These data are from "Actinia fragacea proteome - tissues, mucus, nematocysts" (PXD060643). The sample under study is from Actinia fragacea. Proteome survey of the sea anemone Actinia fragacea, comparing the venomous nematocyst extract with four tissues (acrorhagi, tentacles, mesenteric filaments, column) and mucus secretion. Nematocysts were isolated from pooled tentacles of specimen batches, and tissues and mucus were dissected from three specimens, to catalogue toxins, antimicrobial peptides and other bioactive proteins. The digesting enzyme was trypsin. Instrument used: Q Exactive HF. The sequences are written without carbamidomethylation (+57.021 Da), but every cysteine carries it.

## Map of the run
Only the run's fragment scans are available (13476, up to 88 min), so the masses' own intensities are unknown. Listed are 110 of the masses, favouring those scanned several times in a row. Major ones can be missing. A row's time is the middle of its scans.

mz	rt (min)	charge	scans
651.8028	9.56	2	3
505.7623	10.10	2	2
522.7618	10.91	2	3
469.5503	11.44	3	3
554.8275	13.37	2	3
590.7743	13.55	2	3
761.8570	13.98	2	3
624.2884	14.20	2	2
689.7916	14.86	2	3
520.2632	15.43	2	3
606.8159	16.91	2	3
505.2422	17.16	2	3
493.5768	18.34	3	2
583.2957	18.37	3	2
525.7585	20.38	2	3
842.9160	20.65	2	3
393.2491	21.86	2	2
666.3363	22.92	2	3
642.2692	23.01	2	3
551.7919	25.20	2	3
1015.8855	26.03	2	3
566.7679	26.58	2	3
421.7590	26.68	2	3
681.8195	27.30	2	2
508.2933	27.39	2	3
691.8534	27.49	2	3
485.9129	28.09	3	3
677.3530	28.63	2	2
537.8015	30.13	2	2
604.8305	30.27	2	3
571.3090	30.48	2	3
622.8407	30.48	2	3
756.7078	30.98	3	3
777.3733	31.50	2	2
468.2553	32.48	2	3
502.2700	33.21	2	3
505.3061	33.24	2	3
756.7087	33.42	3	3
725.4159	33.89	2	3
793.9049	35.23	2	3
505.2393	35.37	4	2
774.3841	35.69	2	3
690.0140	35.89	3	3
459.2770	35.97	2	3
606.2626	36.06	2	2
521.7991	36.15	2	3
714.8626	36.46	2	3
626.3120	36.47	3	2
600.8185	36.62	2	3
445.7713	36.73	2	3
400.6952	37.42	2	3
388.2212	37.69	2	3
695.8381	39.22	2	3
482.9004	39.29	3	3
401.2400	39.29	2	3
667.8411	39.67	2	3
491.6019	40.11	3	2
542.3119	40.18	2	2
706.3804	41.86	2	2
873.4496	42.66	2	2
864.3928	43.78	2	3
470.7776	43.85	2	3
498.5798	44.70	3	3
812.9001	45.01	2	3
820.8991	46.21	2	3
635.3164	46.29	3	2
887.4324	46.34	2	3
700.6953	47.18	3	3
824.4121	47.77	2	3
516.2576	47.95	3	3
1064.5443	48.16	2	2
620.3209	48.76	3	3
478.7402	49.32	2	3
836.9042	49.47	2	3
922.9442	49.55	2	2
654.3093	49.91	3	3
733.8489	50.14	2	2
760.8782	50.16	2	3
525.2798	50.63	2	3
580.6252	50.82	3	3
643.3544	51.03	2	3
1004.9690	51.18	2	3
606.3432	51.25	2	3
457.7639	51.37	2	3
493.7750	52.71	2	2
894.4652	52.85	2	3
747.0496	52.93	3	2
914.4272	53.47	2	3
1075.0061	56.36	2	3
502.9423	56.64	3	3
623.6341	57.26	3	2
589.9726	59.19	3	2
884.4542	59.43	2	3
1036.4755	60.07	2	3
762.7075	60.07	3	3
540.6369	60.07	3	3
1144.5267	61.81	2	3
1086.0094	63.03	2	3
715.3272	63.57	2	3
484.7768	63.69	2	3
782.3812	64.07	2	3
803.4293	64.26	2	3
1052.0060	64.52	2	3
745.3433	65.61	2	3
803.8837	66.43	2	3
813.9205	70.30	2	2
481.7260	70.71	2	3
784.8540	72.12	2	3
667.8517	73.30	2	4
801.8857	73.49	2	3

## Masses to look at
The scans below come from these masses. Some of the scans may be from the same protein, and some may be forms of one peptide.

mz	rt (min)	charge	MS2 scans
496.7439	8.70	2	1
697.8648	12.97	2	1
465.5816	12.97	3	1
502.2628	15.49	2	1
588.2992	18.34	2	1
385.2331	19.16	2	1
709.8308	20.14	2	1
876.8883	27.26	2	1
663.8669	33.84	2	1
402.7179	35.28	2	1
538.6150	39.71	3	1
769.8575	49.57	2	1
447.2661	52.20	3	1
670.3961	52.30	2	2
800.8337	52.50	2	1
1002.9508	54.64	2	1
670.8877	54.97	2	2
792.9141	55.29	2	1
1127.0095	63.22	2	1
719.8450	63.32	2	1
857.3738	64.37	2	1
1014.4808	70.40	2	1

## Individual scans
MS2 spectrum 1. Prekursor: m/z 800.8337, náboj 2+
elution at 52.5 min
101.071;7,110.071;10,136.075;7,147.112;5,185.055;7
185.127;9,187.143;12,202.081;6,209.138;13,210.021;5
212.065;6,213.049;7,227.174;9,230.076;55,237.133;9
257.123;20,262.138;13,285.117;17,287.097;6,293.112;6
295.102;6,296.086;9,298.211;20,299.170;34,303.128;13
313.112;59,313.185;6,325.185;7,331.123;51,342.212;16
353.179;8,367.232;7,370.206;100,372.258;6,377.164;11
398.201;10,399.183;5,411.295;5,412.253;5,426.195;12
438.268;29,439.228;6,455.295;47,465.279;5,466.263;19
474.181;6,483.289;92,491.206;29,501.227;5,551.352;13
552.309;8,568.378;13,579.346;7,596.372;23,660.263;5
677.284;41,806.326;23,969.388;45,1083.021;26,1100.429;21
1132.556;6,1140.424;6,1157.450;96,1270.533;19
Possible peptides:
1. DNTLGMYEWNDDK	secure
Marked peaks: 136.075 [immonium Y], 147.112 [y1], 202.081 [a2], 212.065 [b2-H2O], 213.049 [b2-NH3], 230.076 [b2], 262.138 [y2], 293.112 [int YE], 303.128 [a3], 313.112 [b3-H2O], 331.123 [b3], 377.164 [y3], 426.195 [b4-H2O], 474.181 [y4-NH3], 491.206 [y4], 501.227 [b5], 660.263 [y5-NH3], 677.284 [y5], 806.326 [y6], 969.388 [y7], 1100.429 [y8], 1140.424 [y9-NH3], 1157.450 [y9], 1270.533 [y10]

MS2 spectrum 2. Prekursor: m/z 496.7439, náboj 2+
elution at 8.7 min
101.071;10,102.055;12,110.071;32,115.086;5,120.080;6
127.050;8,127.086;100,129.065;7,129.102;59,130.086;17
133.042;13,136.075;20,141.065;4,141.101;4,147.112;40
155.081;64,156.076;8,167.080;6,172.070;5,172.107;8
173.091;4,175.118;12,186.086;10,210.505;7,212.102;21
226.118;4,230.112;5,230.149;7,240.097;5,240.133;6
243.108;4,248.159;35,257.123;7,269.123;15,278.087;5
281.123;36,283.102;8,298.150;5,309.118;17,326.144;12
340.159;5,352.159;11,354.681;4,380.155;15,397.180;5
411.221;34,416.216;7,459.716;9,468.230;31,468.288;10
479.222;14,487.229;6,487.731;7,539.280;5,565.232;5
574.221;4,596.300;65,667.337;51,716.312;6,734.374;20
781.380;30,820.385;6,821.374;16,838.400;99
Possible peptides:
1. GPGNAGQYTK	secure
Marked peaks: 101.071 [immonium Q], 127.086 [a2], 129.065 [int AG], 129.102 [y1-H2O], 130.086 [y1-NH3], 136.075 [immonium Y], 147.112 [y1], 155.081 [b2], 172.070 [int GN], 186.086 [int NA], 212.102 [b3], 230.149 [y2-H2O], 243.108 [int GNA], 248.159 [y2], 257.123 [int AGQ], 269.123 [int PGN], 298.150 [a4], 309.118 [b4-NH3], 326.144 [b4], 340.159 [int PGNA], 380.155 [b5-NH3], 397.180 [b5], 411.221 [y3], 459.716 [y9-NH3++], 468.230 [y9++], 487.731 [parent-H2O++], 539.280 [y4], 565.232 [b7-NH3], 596.300 [y5], 667.337 [y6], 781.380 [y7], 820.385 [y8-H2O], 821.374 [y8-NH3], 838.400 [y8]

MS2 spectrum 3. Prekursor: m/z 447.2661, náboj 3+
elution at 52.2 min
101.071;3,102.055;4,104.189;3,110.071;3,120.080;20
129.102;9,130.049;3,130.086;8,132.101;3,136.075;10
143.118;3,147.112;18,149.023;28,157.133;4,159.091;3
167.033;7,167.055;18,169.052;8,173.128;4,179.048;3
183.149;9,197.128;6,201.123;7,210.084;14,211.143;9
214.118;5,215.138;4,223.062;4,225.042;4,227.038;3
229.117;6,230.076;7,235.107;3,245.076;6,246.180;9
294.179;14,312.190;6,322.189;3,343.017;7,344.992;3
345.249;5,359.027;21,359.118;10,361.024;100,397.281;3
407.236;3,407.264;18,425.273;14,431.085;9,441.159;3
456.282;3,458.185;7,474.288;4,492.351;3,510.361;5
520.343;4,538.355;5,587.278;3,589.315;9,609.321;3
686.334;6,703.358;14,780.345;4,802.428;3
Possible peptides:
1. LPLTIVNDEVVK	secure
Marked peaks: 102.055 [immonium E], 129.102 [y1-H2O], 130.086 [y1-NH3], 147.112 [y1], 173.128 [y3++], 183.149 [a2], 211.143 [b2], 246.180 [y2], 294.179 [int PLT-H2O], 312.190 [int PLT], 345.249 [y3], 359.118 [int NDE], 397.281 [a4], 407.264 [b4-H2O], 425.273 [b4], 456.282 [y4-H2O], 458.185 [int VNDE], 474.288 [y4], 510.361 [a5], 520.343 [b5-H2O], 538.355 [b5], 589.315 [y5], 686.334 [y6-NH3], 703.358 [y6], 802.428 [y7]

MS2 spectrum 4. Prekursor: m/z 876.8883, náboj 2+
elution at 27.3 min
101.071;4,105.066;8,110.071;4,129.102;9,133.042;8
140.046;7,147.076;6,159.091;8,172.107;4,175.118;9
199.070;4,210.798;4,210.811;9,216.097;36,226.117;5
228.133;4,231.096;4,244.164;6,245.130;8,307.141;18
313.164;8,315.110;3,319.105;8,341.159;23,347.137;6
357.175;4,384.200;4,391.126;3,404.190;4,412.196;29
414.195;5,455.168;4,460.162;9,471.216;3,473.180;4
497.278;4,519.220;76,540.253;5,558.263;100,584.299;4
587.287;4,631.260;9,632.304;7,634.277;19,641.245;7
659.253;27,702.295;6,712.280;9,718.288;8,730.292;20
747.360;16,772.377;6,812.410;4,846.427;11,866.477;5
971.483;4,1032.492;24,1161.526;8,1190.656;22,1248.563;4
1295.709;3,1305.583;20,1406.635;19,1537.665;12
Possible peptides:
1. SQMTGSEGEVISENER	secure
Marked peaks: 101.071 [immonium Q], 175.118 [y1], 199.070 [b2-NH3], 216.097 [b2], 347.137 [b3], 460.162 [int SENE], 634.277 [y5], 747.360 [y6], 846.427 [y7], 1032.492 [y9], 1161.526 [y10], 1248.563 [y11], 1305.583 [y12], 1406.635 [y13], 1537.665 [y14]

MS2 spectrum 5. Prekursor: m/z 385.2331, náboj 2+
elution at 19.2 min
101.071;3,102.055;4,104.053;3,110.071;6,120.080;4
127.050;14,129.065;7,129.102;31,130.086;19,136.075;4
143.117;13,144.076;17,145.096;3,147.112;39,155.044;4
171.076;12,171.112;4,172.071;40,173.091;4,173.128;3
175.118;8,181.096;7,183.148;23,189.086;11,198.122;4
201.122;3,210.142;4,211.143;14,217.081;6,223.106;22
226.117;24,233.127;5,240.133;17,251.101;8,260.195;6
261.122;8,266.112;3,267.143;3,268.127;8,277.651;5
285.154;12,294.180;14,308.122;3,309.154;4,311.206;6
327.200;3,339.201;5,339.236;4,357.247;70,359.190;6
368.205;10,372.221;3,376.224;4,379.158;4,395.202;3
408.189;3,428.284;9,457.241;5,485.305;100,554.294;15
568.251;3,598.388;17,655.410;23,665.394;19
Possible peptides:
1. NGLGAPIK	secure
Marked peaks: 101.071 [int GA-CO], 129.065 [int GA], 129.102 [y1-H2O], 130.086 [y1-NH3], 143.117 [int GL-CO], 144.076 [a2], 147.112 [y1], 155.044 [b2-NH3], 171.112 [int GL], 172.071 [b2], 183.148 [int PI-CO], 211.143 [int PI], 226.117 [int GAP], 260.195 [y2], 267.143 [b3-H2O], 268.127 [b3-NH3], 285.154 [b3], 339.201 [int LGAP], 339.236 [y3-H2O], 357.247 [y3], 376.224 [parent-H2O++], 395.202 [b5-H2O], 428.284 [y4], 485.305 [y5], 598.388 [y6], 655.410 [y7]

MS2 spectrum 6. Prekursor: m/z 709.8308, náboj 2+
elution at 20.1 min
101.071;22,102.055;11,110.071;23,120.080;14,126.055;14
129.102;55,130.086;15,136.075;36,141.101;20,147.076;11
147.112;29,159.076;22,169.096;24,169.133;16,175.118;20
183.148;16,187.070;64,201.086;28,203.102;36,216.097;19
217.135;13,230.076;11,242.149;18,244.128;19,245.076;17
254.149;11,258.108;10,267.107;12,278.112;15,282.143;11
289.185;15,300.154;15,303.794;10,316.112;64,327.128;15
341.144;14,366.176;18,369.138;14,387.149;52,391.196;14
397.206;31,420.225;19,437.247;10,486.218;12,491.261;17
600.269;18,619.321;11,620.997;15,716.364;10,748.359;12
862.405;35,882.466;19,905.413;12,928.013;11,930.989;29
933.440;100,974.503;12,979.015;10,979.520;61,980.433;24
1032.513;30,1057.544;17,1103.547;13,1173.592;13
Possible peptides:
1. ADEAVANEQAMAAK	secure
Marked peaks: 101.071 [immonium Q], 102.055 [immonium E], 129.102 [y1-H2O], 130.086 [y1-NH3], 147.112 [y1], 159.076 [a2], 187.070 [b2], 242.149 [int AVA], 282.143 [int EAV-H2O], 289.185 [y3], 300.154 [int EAV], 316.112 [b3], 366.176 [y7-NH3++], 369.138 [b4-H2O], 387.149 [b4], 420.225 [y4], 486.218 [b5], 491.261 [y5], 619.321 [y6], 748.359 [y7], 862.405 [y8], 933.440 [y9], 1032.513 [y10], 1103.547 [y11]

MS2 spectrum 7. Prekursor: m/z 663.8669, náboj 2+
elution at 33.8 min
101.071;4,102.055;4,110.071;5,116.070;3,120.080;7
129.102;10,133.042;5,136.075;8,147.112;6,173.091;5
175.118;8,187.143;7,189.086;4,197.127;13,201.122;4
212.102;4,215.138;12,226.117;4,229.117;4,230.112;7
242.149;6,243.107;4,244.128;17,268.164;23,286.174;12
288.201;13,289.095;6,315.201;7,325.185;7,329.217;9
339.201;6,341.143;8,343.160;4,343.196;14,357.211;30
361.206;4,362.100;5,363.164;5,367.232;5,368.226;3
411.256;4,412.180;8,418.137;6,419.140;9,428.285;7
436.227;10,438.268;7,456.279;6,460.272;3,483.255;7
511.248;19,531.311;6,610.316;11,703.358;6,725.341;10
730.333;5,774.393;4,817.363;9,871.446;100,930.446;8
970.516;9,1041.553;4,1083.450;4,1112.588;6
Possible peptides:
1. LTAAVPAGDAVVDK	secure
Marked peaks: 129.102 [y1-H2O], 147.112 [y1], 173.091 [int TA], 187.143 [a2], 197.127 [b2-H2O], 215.138 [b2], 226.117 [int PAG], 242.149 [int AAV], 244.128 [y2-H2O], 268.164 [b3-H2O], 286.174 [b3], 325.185 [int VPAG], 329.217 [a4], 339.201 [b4-H2O], 341.143 [int PAGD], 343.160 [int GDAV], 343.196 [y3-H2O], 357.211 [b4], 361.206 [y3], 412.180 [int PAGDA], 428.285 [a5], 436.227 [y9++], 438.268 [b5-H2O], 456.279 [b5], 460.272 [y4], 511.248 [int PAGDAV], 531.311 [y5], 703.358 [y7], 774.393 [y8], 871.446 [y9], 970.516 [y10], 1041.553 [y11], 1112.588 [y12]

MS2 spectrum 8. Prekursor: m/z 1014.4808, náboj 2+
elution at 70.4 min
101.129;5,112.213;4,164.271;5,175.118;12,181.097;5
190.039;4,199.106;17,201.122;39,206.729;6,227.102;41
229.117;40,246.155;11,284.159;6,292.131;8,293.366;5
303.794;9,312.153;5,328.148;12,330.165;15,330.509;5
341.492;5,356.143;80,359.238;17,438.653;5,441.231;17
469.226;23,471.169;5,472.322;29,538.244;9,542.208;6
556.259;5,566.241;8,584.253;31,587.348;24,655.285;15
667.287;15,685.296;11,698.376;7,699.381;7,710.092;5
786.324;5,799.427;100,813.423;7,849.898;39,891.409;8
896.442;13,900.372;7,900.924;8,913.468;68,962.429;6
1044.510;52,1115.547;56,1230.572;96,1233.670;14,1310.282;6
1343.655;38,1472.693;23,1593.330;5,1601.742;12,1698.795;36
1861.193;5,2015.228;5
Possible peptides:
1. DLTPEEIDAMNPDDIIAR	secure
Marked peaks: 175.118 [y1], 181.097 [int TP-H2O], 199.106 [int TP], 201.122 [a2], 227.102 [int PE], 229.117 [b2], 246.155 [y2], 312.153 [b3-H2O], 328.148 [int TPE], 330.165 [b3], 356.143 [int PEE], 359.238 [y3], 441.231 [int LTPE], 469.226 [int PEEI], 472.322 [y4], 538.244 [b5-H2O], 556.259 [b5], 584.253 [int PEEID], 587.348 [y5], 655.285 [int PEEIDA], 667.287 [b6-H2O], 685.296 [b6], 799.427 [y7], 849.898 [y15++], 896.442 [y8-NH3], 913.468 [y8], 1044.510 [y9], 1115.547 [y10], 1230.572 [y11], 1343.655 [y12], 1472.693 [y13], 1601.742 [y14], 1698.795 [y15]

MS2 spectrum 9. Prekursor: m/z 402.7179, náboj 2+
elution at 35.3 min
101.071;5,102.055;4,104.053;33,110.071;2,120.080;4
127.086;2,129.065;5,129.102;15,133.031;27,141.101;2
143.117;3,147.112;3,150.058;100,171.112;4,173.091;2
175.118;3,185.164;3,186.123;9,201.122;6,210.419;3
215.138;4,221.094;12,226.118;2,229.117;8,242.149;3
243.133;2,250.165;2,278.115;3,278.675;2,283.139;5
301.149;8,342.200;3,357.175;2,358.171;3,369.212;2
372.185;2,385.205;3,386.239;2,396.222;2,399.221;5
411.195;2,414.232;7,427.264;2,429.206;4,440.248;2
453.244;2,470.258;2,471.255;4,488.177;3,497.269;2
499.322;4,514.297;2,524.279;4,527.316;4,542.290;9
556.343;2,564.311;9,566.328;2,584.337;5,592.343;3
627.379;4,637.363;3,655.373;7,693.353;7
Possible peptides:
1. GKDLLGAM	secure
Marked peaks: 101.071 [int GA-CO], 104.053 [immonium M], 129.065 [int GA], 143.117 [int LG-CO], 150.058 [y1], 171.112 [int LG], 186.123 [b2], 201.122 [int DL-CO], 221.094 [y2], 229.117 [int DL], 242.149 [int LGA], 278.115 [y3], 283.139 [b3-H2O], 301.149 [b3], 342.200 [int DLL], 386.239 [a4], 396.222 [b4-H2O], 399.221 [int DLLG], 414.232 [b4], 499.322 [a5], 527.316 [b5], 556.343 [a6], 566.328 [b6-H2O], 584.337 [b6], 627.379 [a7], 637.363 [b7-H2O], 655.373 [b7]

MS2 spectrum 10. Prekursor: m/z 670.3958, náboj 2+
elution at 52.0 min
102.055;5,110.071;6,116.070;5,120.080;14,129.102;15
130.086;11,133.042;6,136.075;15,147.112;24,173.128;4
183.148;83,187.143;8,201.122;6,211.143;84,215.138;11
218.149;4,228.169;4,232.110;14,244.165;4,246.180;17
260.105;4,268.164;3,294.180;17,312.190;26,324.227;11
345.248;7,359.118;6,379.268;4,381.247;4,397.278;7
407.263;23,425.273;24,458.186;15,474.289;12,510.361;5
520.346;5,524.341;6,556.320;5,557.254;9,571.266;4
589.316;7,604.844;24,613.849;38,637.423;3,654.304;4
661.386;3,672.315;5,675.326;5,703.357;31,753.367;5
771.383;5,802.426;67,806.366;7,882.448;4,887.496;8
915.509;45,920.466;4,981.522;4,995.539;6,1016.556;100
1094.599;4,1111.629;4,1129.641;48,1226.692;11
The same neutral mass as scan 3, in a different charge state and at about the same time. Shared peaks include scan 3's b4, y1, y2, y3, y4, y5, y6 and y7.
Possible peptides:
1. LPLTIVNDEVVK	secure
Marked peaks: 102.055 [immonium E], 129.102 [y1-H2O], 130.086 [y1-NH3], 147.112 [y1], 183.148 [a2], 187.143 [int LT-CO], 211.143 [b2], 215.138 [int LT], 228.169 [y2-H2O], 246.180 [y2], 294.180 [int PLT-H2O], 312.190 [int PLT], 324.227 [b3], 345.248 [y3], 359.118 [int NDE], 397.278 [a4], 407.263 [b4-H2O], 425.273 [b4], 458.186 [int VNDE], 474.289 [y4], 520.346 [b5-H2O], 524.341 [int PLTIV], 556.320 [y10-H2O++], 589.316 [y5], 604.844 [y11-H2O++], 613.849 [y11++], 637.423 [b6], 661.386 [parent-H2O++], 703.357 [y6], 802.426 [y7], 915.509 [y8], 995.539 [b9], 1016.556 [y9], 1094.599 [b10], 1111.629 [y10-H2O], 1129.641 [y10], 1226.692 [y11]

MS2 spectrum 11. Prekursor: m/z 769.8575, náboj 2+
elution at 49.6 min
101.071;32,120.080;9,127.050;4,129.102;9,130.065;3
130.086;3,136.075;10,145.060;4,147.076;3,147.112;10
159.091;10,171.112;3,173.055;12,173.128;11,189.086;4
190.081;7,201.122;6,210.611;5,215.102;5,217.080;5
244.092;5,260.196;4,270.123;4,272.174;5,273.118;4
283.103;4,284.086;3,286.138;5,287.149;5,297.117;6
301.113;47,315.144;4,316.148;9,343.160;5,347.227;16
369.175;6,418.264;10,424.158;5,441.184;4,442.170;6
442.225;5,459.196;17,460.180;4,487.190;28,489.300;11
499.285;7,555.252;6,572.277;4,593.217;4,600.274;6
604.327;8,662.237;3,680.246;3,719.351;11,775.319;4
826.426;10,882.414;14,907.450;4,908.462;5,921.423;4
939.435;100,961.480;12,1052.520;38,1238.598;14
Possible peptides:
1. GDQWIGYDDAASLK	secure
Marked peaks: 101.071 [immonium Q], 129.102 [y1-H2O], 130.086 [y1-NH3], 136.075 [immonium Y], 145.060 [a2], 147.112 [y1], 159.091 [immonium W], 171.112 [int IG], 173.055 [b2], 173.128 [int SL-CO], 201.122 [int SL], 244.092 [int DQ], 260.196 [y2], 273.118 [a3], 283.103 [b3-H2O], 284.086 [b3-NH3], 287.149 [int QW-CO], 301.113 [b3], 315.144 [int QW], 347.227 [y3], 418.264 [y4], 459.196 [a4], 487.190 [b4], 489.300 [y5], 572.277 [a5], 600.274 [b5], 604.327 [y6], 719.351 [y7], 882.414 [y8], 921.423 [y9-H2O], 939.435 [y9], 1052.520 [y10], 1238.598 [y11]

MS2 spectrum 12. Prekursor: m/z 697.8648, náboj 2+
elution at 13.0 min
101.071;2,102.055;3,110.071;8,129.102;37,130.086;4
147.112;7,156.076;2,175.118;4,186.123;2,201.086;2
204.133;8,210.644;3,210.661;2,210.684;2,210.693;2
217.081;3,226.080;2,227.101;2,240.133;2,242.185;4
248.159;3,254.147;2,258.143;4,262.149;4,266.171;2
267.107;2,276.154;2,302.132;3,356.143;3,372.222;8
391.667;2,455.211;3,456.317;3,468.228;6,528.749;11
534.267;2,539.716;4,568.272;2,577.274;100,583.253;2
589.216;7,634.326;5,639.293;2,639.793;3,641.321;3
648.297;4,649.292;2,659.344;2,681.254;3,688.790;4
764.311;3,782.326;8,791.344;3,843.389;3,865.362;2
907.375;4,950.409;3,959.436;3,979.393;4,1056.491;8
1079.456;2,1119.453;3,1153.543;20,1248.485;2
Possible peptides:
1. LKPPSENEQPAGK	secure
Marked peaks: 101.071 [immonium Q], 102.055 [immonium E], 129.102 [y1-H2O], 130.086 [y1-NH3], 147.112 [y1], 186.123 [y2-H2O], 204.133 [y2], 217.081 [int SE], 242.185 [b2], 258.143 [y3-NH3], 372.222 [y4], 528.749 [y10++], 568.272 [y11-H2O++], 577.274 [y11++], 641.321 [y12++], 959.436 [y9], 1056.491 [y10], 1153.543 [y11]

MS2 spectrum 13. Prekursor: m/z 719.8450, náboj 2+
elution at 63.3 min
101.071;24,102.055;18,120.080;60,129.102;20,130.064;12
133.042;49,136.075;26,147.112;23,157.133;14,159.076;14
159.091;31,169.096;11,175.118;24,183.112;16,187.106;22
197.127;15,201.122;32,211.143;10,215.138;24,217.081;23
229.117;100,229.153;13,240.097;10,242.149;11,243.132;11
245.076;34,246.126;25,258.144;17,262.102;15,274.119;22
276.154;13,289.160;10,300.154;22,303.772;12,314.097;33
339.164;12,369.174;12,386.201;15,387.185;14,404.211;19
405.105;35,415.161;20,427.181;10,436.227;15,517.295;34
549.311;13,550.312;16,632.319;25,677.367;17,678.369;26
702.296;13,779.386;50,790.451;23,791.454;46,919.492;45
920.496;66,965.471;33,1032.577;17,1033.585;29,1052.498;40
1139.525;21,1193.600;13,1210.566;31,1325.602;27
Possible peptides:
1. IDASSWFDLQEK	secure
Marked peaks: 101.071 [immonium Q], 102.055 [immonium E], 120.080 [immonium F], 129.102 [y1-H2O], 147.112 [y1], 159.091 [immonium W], 201.122 [a2], 229.117 [b2], 258.144 [y2-H2O], 276.154 [y2], 300.154 [b3], 369.174 [b4-H2O], 386.201 [y3-H2O], 387.185 [b4], 404.211 [y3], 517.295 [y4], 632.319 [y5], 779.386 [y6], 965.471 [y7], 1052.498 [y8], 1139.525 [y9], 1210.566 [y10], 1325.602 [y11]

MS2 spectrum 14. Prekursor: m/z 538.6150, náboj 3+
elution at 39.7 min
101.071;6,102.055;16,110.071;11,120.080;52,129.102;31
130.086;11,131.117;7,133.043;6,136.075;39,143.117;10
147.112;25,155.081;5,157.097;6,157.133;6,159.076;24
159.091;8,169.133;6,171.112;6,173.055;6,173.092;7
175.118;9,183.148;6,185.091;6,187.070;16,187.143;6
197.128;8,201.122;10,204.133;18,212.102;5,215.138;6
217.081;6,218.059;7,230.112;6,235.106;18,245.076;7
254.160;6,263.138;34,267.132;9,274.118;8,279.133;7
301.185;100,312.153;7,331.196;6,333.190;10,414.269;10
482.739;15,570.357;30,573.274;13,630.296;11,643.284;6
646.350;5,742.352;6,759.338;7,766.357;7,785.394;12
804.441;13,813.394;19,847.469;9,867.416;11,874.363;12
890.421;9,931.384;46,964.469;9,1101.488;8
Possible peptides:
1. RPGFDGEDGIGVIPGK	secure
Marked peaks: 102.055 [immonium E], 120.080 [immonium F], 129.102 [y1-H2O], 130.086 [y1-NH3], 143.117 [int GI-CO], 147.112 [y1], 155.081 [int PG], 157.097 [int GV], 159.076 [int GE-CO], 171.112 [int GI], 173.055 [int DG], 187.070 [int GE], 204.133 [y2], 217.081 [int ED-CO], 245.076 [int ED], 254.160 [b2], 301.185 [y3], 414.269 [y4], 570.357 [y6], 573.274 [b5], 630.296 [b6], 759.338 [b7], 874.363 [b8], 931.384 [b9], 1101.488 [b11]

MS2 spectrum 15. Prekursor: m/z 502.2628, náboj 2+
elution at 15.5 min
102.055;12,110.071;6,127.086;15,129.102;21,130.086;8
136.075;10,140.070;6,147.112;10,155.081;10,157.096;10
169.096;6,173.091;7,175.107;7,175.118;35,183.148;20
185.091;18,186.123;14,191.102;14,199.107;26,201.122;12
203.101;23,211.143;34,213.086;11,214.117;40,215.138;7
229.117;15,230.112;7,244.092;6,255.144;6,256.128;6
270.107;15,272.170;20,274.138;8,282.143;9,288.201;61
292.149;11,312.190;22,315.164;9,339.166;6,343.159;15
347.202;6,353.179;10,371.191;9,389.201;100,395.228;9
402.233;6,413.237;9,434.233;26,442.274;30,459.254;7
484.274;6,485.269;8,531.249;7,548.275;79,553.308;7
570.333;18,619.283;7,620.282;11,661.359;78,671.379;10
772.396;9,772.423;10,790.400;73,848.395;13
Possible peptides:
1. GGVELNSTAR	secure
Marked peaks: 102.055 [immonium E], 175.118 [y1], 186.123 [a3], 214.117 [b3], 315.164 [a4], 343.159 [b4], 347.202 [y3], 434.233 [y4], 531.249 [y5-NH3], 548.275 [y5], 661.359 [y6], 772.396 [y7-H2O], 790.400 [y7]

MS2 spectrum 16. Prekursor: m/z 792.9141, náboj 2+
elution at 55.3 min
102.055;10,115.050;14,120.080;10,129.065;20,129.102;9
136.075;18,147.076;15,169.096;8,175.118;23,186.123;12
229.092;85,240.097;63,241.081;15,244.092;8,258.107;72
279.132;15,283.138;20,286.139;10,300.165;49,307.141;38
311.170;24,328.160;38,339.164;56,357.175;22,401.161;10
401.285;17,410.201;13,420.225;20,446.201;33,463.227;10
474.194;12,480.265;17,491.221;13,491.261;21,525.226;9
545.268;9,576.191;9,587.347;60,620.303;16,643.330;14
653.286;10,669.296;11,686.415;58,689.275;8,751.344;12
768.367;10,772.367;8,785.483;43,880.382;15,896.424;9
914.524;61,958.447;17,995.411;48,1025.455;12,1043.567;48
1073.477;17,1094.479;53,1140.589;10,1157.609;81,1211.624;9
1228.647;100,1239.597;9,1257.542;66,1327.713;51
Possible peptides:
1. EQVANEEVVGELLR	secure
Marked peaks: 102.055 [a1], 175.118 [y1], 240.097 [b2-H2O], 241.081 [b2-NH3], 244.092 [int NE], 258.107 [b2], 286.139 [int VGE], 339.164 [b3-H2O], 357.175 [b3], 401.285 [y3], 410.201 [b4-H2O], 525.226 [b5-NH3], 587.347 [y5], 653.286 [b6-H2O], 686.415 [y6], 785.483 [y7], 914.524 [y8], 1043.567 [y9], 1140.589 [y10-NH3], 1157.609 [y10], 1211.624 [y11-NH3], 1228.647 [y11], 1327.713 [y12]

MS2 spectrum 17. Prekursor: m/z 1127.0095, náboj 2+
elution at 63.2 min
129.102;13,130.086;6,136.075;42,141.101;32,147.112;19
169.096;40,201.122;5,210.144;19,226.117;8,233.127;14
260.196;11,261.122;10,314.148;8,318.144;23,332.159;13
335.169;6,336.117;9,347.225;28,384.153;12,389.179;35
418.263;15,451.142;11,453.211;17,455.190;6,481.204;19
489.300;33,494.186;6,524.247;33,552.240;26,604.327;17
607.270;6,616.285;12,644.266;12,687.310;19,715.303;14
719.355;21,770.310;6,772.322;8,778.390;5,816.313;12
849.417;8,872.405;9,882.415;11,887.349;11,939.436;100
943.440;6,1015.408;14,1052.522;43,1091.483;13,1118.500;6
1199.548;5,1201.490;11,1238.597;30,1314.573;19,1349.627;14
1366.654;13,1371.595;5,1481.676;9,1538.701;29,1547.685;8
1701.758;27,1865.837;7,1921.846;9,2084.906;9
Compared with scan 11, the neutral mass is about 714.30 Da heavier. Recurring here: that scan's y4, y5, y6, y7, y8, y9, y10 and y11. Shifted by that mass: that scan's b2 to 887.349 (b8 here), b3 to 1015.408 (b9 here), b4 to 1201.490 (b10 here), b5 to 1314.573 (b11 here).
Possible peptides:
1. APYGYYGDQWIGYDDAASLK	secure
Marked peaks: 129.102 [y1-H2O], 130.086 [y1-NH3], 136.075 [immonium Y], 141.101 [a2], 147.112 [y1], 169.096 [b2], 201.122 [int SL], 233.127 [int PY-CO], 260.196 [y2], 261.122 [int PY], 314.148 [b3-H2O], 318.144 [int PYG], 332.159 [b3], 336.117 [int YGD], 347.225 [y3], 384.153 [int YGY], 389.179 [b4], 418.263 [y4], 451.142 [int GYDD], 481.204 [int PYGY], 489.300 [y5], 524.247 [a5], 552.240 [b5], 604.327 [y6], 644.266 [int PYGYY], 687.310 [a6], 715.303 [b6], 719.355 [y7], 772.322 [b7], 882.415 [y8], 887.349 [b8], 939.436 [y9], 1015.408 [b9], 1052.522 [y10], 1091.483 [y19++], 1118.500 [parent-NH3++], 1201.490 [b10], 1238.597 [y11], 1314.573 [b11], 1349.627 [y12-NH3], 1366.654 [y12], 1371.595 [b12], 1481.676 [y13], 1538.701 [y14], 1701.758 [y15], 1921.846 [y17], 2084.906 [y18]

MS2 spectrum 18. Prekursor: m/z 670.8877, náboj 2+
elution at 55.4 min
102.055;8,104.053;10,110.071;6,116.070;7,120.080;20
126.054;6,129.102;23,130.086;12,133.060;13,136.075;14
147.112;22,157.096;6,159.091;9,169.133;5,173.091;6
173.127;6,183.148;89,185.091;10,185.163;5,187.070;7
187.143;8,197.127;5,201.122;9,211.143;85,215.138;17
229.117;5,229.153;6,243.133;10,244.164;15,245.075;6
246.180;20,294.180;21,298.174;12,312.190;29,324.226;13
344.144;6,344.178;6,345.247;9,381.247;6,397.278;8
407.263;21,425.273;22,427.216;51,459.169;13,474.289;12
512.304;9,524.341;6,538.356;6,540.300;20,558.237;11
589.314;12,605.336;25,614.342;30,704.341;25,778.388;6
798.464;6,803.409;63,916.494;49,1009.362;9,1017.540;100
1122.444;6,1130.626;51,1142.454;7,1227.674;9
Relative to scan 10, this peptide measures about 0.98 Da heavier. The peaks in common include scan 10's b2, b3, b4, y1, y2, y3, y4 and y5. Moved by the same mass: that scan's y6 to 704.341, y7 to 803.409, y8 to 916.494, y9 to 1017.540, y10 to 1130.626.
Possible peptides:
1. LPLTIVN(deam)DEVVK	secure
Marked peaks: 102.055 [immonium E], 129.102 [y1-H2O], 130.086 [y1-NH3], 147.112 [y1], 183.148 [a2], 187.143 [int LT-CO], 197.127 [int LT-H2O], 201.122 [int EV-CO], 211.143 [b2], 215.138 [int LT], 229.117 [int EV], 229.153 [y2-NH3], 245.075 [int DE], 246.180 [y2], 294.180 [int PLT-H2O], 312.190 [int PLT], 324.226 [b3], 344.144 [int DEV], 345.247 [y3], 397.278 [a4], 407.263 [b4-H2O], 425.273 [b4], 459.169 [int VN(deam)DE], 474.289 [y4], 524.341 [int PLTIV], 538.356 [b5], 589.314 [y5], 605.336 [y11-H2O++], 614.342 [y11++], 704.341 [y6], 803.409 [y7], 916.494 [y8], 1017.540 [y9], 1130.626 [y10], 1227.674 [y11]

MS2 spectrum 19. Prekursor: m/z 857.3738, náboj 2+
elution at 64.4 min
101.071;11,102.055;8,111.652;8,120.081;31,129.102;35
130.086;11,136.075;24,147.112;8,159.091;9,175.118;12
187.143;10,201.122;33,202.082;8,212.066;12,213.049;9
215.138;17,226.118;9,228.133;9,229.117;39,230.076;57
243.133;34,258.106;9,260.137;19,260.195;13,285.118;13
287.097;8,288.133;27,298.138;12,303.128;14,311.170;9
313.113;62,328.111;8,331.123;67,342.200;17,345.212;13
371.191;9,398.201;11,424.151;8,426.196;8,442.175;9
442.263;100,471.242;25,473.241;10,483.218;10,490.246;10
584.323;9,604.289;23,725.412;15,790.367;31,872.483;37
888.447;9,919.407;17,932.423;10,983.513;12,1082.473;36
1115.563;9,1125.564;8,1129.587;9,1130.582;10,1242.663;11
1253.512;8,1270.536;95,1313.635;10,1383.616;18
Against scan 1, the neutral mass is about 113.08 Da heavier. The peaks in common include scan 1's b2 and b3. Shifted by that mass: scan 1's y1 to 260.195 (y2 here), y3 to 490.246 (y4 here), y4 to 604.289 (y5 here), y5 to 790.367 (y6 here), y6 to 919.407 (y7 here).
Possible peptides:
1. DNTLGMYEWNDDKL	secure
Marked peaks: 102.055 [immonium E], 136.075 [immonium Y], 159.091 [immonium W], 187.143 [int TL-CO], 202.082 [a2], 212.066 [b2-H2O], 213.049 [b2-NH3], 215.138 [int TL], 230.076 [b2], 260.195 [y2], 303.128 [a3], 313.113 [b3-H2O], 331.123 [b3], 424.151 [int MYE], 426.196 [b4-H2O], 483.218 [b5-H2O], 490.246 [y4], 604.289 [y5], 790.367 [y6], 919.407 [y7], 1082.473 [y8], 1253.512 [y10-NH3], 1270.536 [y10], 1383.616 [y11]

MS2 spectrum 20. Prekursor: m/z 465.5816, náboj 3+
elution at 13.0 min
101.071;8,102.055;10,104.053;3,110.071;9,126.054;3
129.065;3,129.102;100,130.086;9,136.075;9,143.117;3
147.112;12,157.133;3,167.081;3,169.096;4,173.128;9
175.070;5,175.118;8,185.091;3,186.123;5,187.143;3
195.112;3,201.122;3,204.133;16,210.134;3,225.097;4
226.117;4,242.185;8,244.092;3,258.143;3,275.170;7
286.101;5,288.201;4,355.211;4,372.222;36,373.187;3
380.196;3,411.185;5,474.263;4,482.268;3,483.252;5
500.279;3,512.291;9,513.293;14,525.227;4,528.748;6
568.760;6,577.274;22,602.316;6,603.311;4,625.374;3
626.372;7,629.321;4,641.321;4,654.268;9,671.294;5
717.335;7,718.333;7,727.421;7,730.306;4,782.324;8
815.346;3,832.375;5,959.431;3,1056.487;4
Same neutral mass as scan 12, at another charge and at about the same time. Recurring here: scan 12's y1, y2, y4, y9, y10, y10++, y11++ and y12++.
Possible peptides:
1. LKPPSENEQPAGK	secure
Marked peaks: 101.071 [immonium Q], 102.055 [immonium E], 129.102 [y1-H2O], 130.086 [y1-NH3], 147.112 [y1], 186.123 [y2-H2O], 204.133 [y2], 210.134 [b4-NH3++], 226.117 [int PAG], 242.185 [b2], 258.143 [y3-NH3], 275.170 [y3], 372.222 [y4], 411.185 [int PPSE], 483.252 [y5-NH3], 500.279 [y5], 525.227 [int PPSEN], 528.748 [y10++], 568.760 [y11-NH3++], 577.274 [y11++], 629.321 [y6], 641.321 [y12++], 654.268 [int PPSENE], 959.431 [y9], 1056.487 [y10]

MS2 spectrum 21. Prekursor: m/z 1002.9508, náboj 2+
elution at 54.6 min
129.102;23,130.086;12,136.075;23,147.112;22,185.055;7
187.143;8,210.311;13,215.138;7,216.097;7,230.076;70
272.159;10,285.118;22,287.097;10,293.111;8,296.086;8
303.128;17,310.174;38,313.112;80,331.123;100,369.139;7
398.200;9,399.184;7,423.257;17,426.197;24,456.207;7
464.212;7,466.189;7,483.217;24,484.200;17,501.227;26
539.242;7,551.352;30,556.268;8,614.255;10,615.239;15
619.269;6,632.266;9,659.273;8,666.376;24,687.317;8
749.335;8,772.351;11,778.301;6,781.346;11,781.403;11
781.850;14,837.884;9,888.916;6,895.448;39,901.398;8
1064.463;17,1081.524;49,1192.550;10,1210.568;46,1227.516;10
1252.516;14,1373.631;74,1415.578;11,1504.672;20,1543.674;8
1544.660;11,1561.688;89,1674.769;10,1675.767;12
Relative to scan 19, this peptide measures about 291.15 Da heavier. The peaks in common include that scan's b2 and b3. Moved by the same mass: scan 19's y2 to 551.352 (y4 here), y4 to 781.403 (y6 here), y5 to 895.448 (y7 here), y6 to 1081.524 (y8 here), y7 to 1210.568 (y9 here).
Possible peptides:
1. DNTLGMYEWNDDKLYK	secure
Marked peaks: 129.102 [y1-H2O], 130.086 [y1-NH3], 136.075 [immonium Y], 147.112 [y1], 187.143 [int TL-CO], 215.138 [int TL], 216.097 [int NT], 230.076 [b2], 272.159 [int TLG], 293.111 [int YE], 303.128 [a3], 310.174 [y2], 313.112 [b3-H2O], 331.123 [b3], 423.257 [y3], 426.197 [b4-H2O], 483.217 [b5-H2O], 484.200 [b5-NH3], 501.227 [b5], 551.352 [y4], 614.255 [b6-H2O], 615.239 [b6-NH3], 632.266 [b6], 666.376 [y5], 687.317 [y10++], 772.351 [y12-H2O++], 778.301 [b7-NH3], 781.346 [y12++], 781.403 [y6], 781.850 [y12++ iso1], 837.884 [y13++], 895.448 [y7], 1081.524 [y8], 1192.550 [y9-H2O], 1210.568 [y9], 1373.631 [y10], 1504.672 [y11], 1543.674 [y12-H2O], 1544.660 [y12-NH3], 1561.688 [y12], 1674.769 [y13], 1675.767 [y13 iso1]

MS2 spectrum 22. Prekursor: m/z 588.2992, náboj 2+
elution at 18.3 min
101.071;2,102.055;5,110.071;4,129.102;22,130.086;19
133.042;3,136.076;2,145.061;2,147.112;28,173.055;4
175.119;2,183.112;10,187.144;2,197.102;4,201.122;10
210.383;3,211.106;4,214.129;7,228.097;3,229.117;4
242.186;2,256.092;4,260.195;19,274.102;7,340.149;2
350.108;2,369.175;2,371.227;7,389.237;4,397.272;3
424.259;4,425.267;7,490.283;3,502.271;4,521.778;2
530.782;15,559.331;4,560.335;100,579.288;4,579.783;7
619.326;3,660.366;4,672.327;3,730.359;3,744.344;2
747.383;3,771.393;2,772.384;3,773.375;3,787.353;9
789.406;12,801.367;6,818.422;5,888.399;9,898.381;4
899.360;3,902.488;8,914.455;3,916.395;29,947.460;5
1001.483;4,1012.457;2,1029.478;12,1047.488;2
Possible peptides:
1. EVEAQETELK	probable
Marked peaks: 101.071 [immonium Q], 102.055 [a1], 129.102 [y1-H2O], 130.086 [y1-NH3], 147.112 [y1], 201.122 [a2], 211.106 [b2-H2O], 229.117 [b2], 242.186 [y2-H2O], 260.195 [y2], 340.149 [b3-H2O], 371.227 [y3-H2O], 389.237 [y3], 490.283 [y4], 579.288 [parent-H2O++], 579.783 [parent-NH3++], 619.326 [y5], 730.359 [y6-NH3], 747.383 [y6], 818.422 [y7], 898.381 [b8-H2O], 899.360 [b8-NH3], 947.460 [y8], 1029.478 [b9]

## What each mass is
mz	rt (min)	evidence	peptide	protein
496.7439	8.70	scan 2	GPGNAGQYTK	Acidic mammalian chitinase-like (A0A6P8HE76)
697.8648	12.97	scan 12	LKPPSENEQPAGK	Glycylpeptide N-tetradecanoyltransferase (A0A6P8I0A3)
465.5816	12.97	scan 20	LKPPSENEQPAGK	Glycylpeptide N-tetradecanoyltransferase (A0A6P8I0A3)
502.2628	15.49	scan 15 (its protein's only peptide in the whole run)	GGVELNSTAR	RNA-binding protein 39-like isoform X1 (A0A6P8HSK7) (rests on one peptide)
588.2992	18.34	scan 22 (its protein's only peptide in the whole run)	EVEAQETELK	EH domain-binding protein 1-like isoform X1 (A0A6P8HTM4) (rests on one peptide)
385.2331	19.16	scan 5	NGLGAPIK	Acidic mammalian chitinase-like (A0A6P8HE76)
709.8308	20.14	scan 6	ADEAVANEQAMAAK	Dynein axonemal heavy chain 7 (A0A6P8HD79)
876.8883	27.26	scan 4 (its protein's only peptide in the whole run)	SQMTGSEGEVISENER	A-kinase anchor protein 9-like (A0A6P8HDV2) (rests on one peptide)
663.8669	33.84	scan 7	LTAAVPAGDAVVDK	Acidic mammalian chitinase-like (A0A6P8HE76)
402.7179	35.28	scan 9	GKDLLGAM	Acidic mammalian chitinase-like (A0A6P8HE76)
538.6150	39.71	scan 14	RPGFDGEDGIGVIPGK	Dynein axonemal heavy chain 7 (A0A6P8HD79)
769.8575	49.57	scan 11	GDQWIGYDDAASLK	Acidic mammalian chitinase-like (A0A6P8HE76)
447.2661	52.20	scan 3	LPLTIVNDEVVK	Acidic mammalian chitinase-like (A0A6P8HE76)
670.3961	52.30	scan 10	LPLTIVNDEVVK	Acidic mammalian chitinase-like (A0A6P8HE76)
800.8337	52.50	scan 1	DNTLGMYEWNDDK	Acidic mammalian chitinase-like (A0A6P8HE76)
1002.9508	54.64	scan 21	DNTLGMYEWNDDKLYK	Acidic mammalian chitinase-like (A0A6P8HE76)
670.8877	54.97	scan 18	LPLTIVN(deam)DEVVK	Acidic mammalian chitinase-like (A0A6P8HE76)
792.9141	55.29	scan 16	EQVANEEVVGELLR	TOM1-like protein 2 isoform X1 (A0A6P8IXP1)
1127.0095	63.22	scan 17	APYGYYGDQWIGYDDAASLK	Acidic mammalian chitinase-like (A0A6P8HE76)
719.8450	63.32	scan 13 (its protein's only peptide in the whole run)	IDASSWFDLQEK	a variant or close relative of Uncharacterized protein LOC116306312 (A0A6P8J3P4) (rests on one peptide)
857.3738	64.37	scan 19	DNTLGMYEWNDDKL	Acidic mammalian chitinase-like (A0A6P8HE76)
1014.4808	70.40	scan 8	DLTPEEIDAMNPDDIIAR	Eukaryotic translation initiation factor 3 subunit A (A0A6P8H2E0)

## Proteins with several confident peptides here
- Scans 1, 2, 3, 5, 7, 9, 10, 11, 17, 18, 19 and 21: 10 peptides of Acidic mammalian chitinase-like (LOC116288316, A0A6P8HE76, Actinia tenebrosa). These scans cover residues 62-77, 183-196, 277-294, 307-338 and 347-354 of its 428 residues.
- Scans 6 and 14: 2 peptides of Dynein axonemal heavy chain 7 (LOC116288074, A0A6P8HD79, Actinia tenebrosa). These scans cover residues 47-62 and 2631-2644 of its 4009 residues.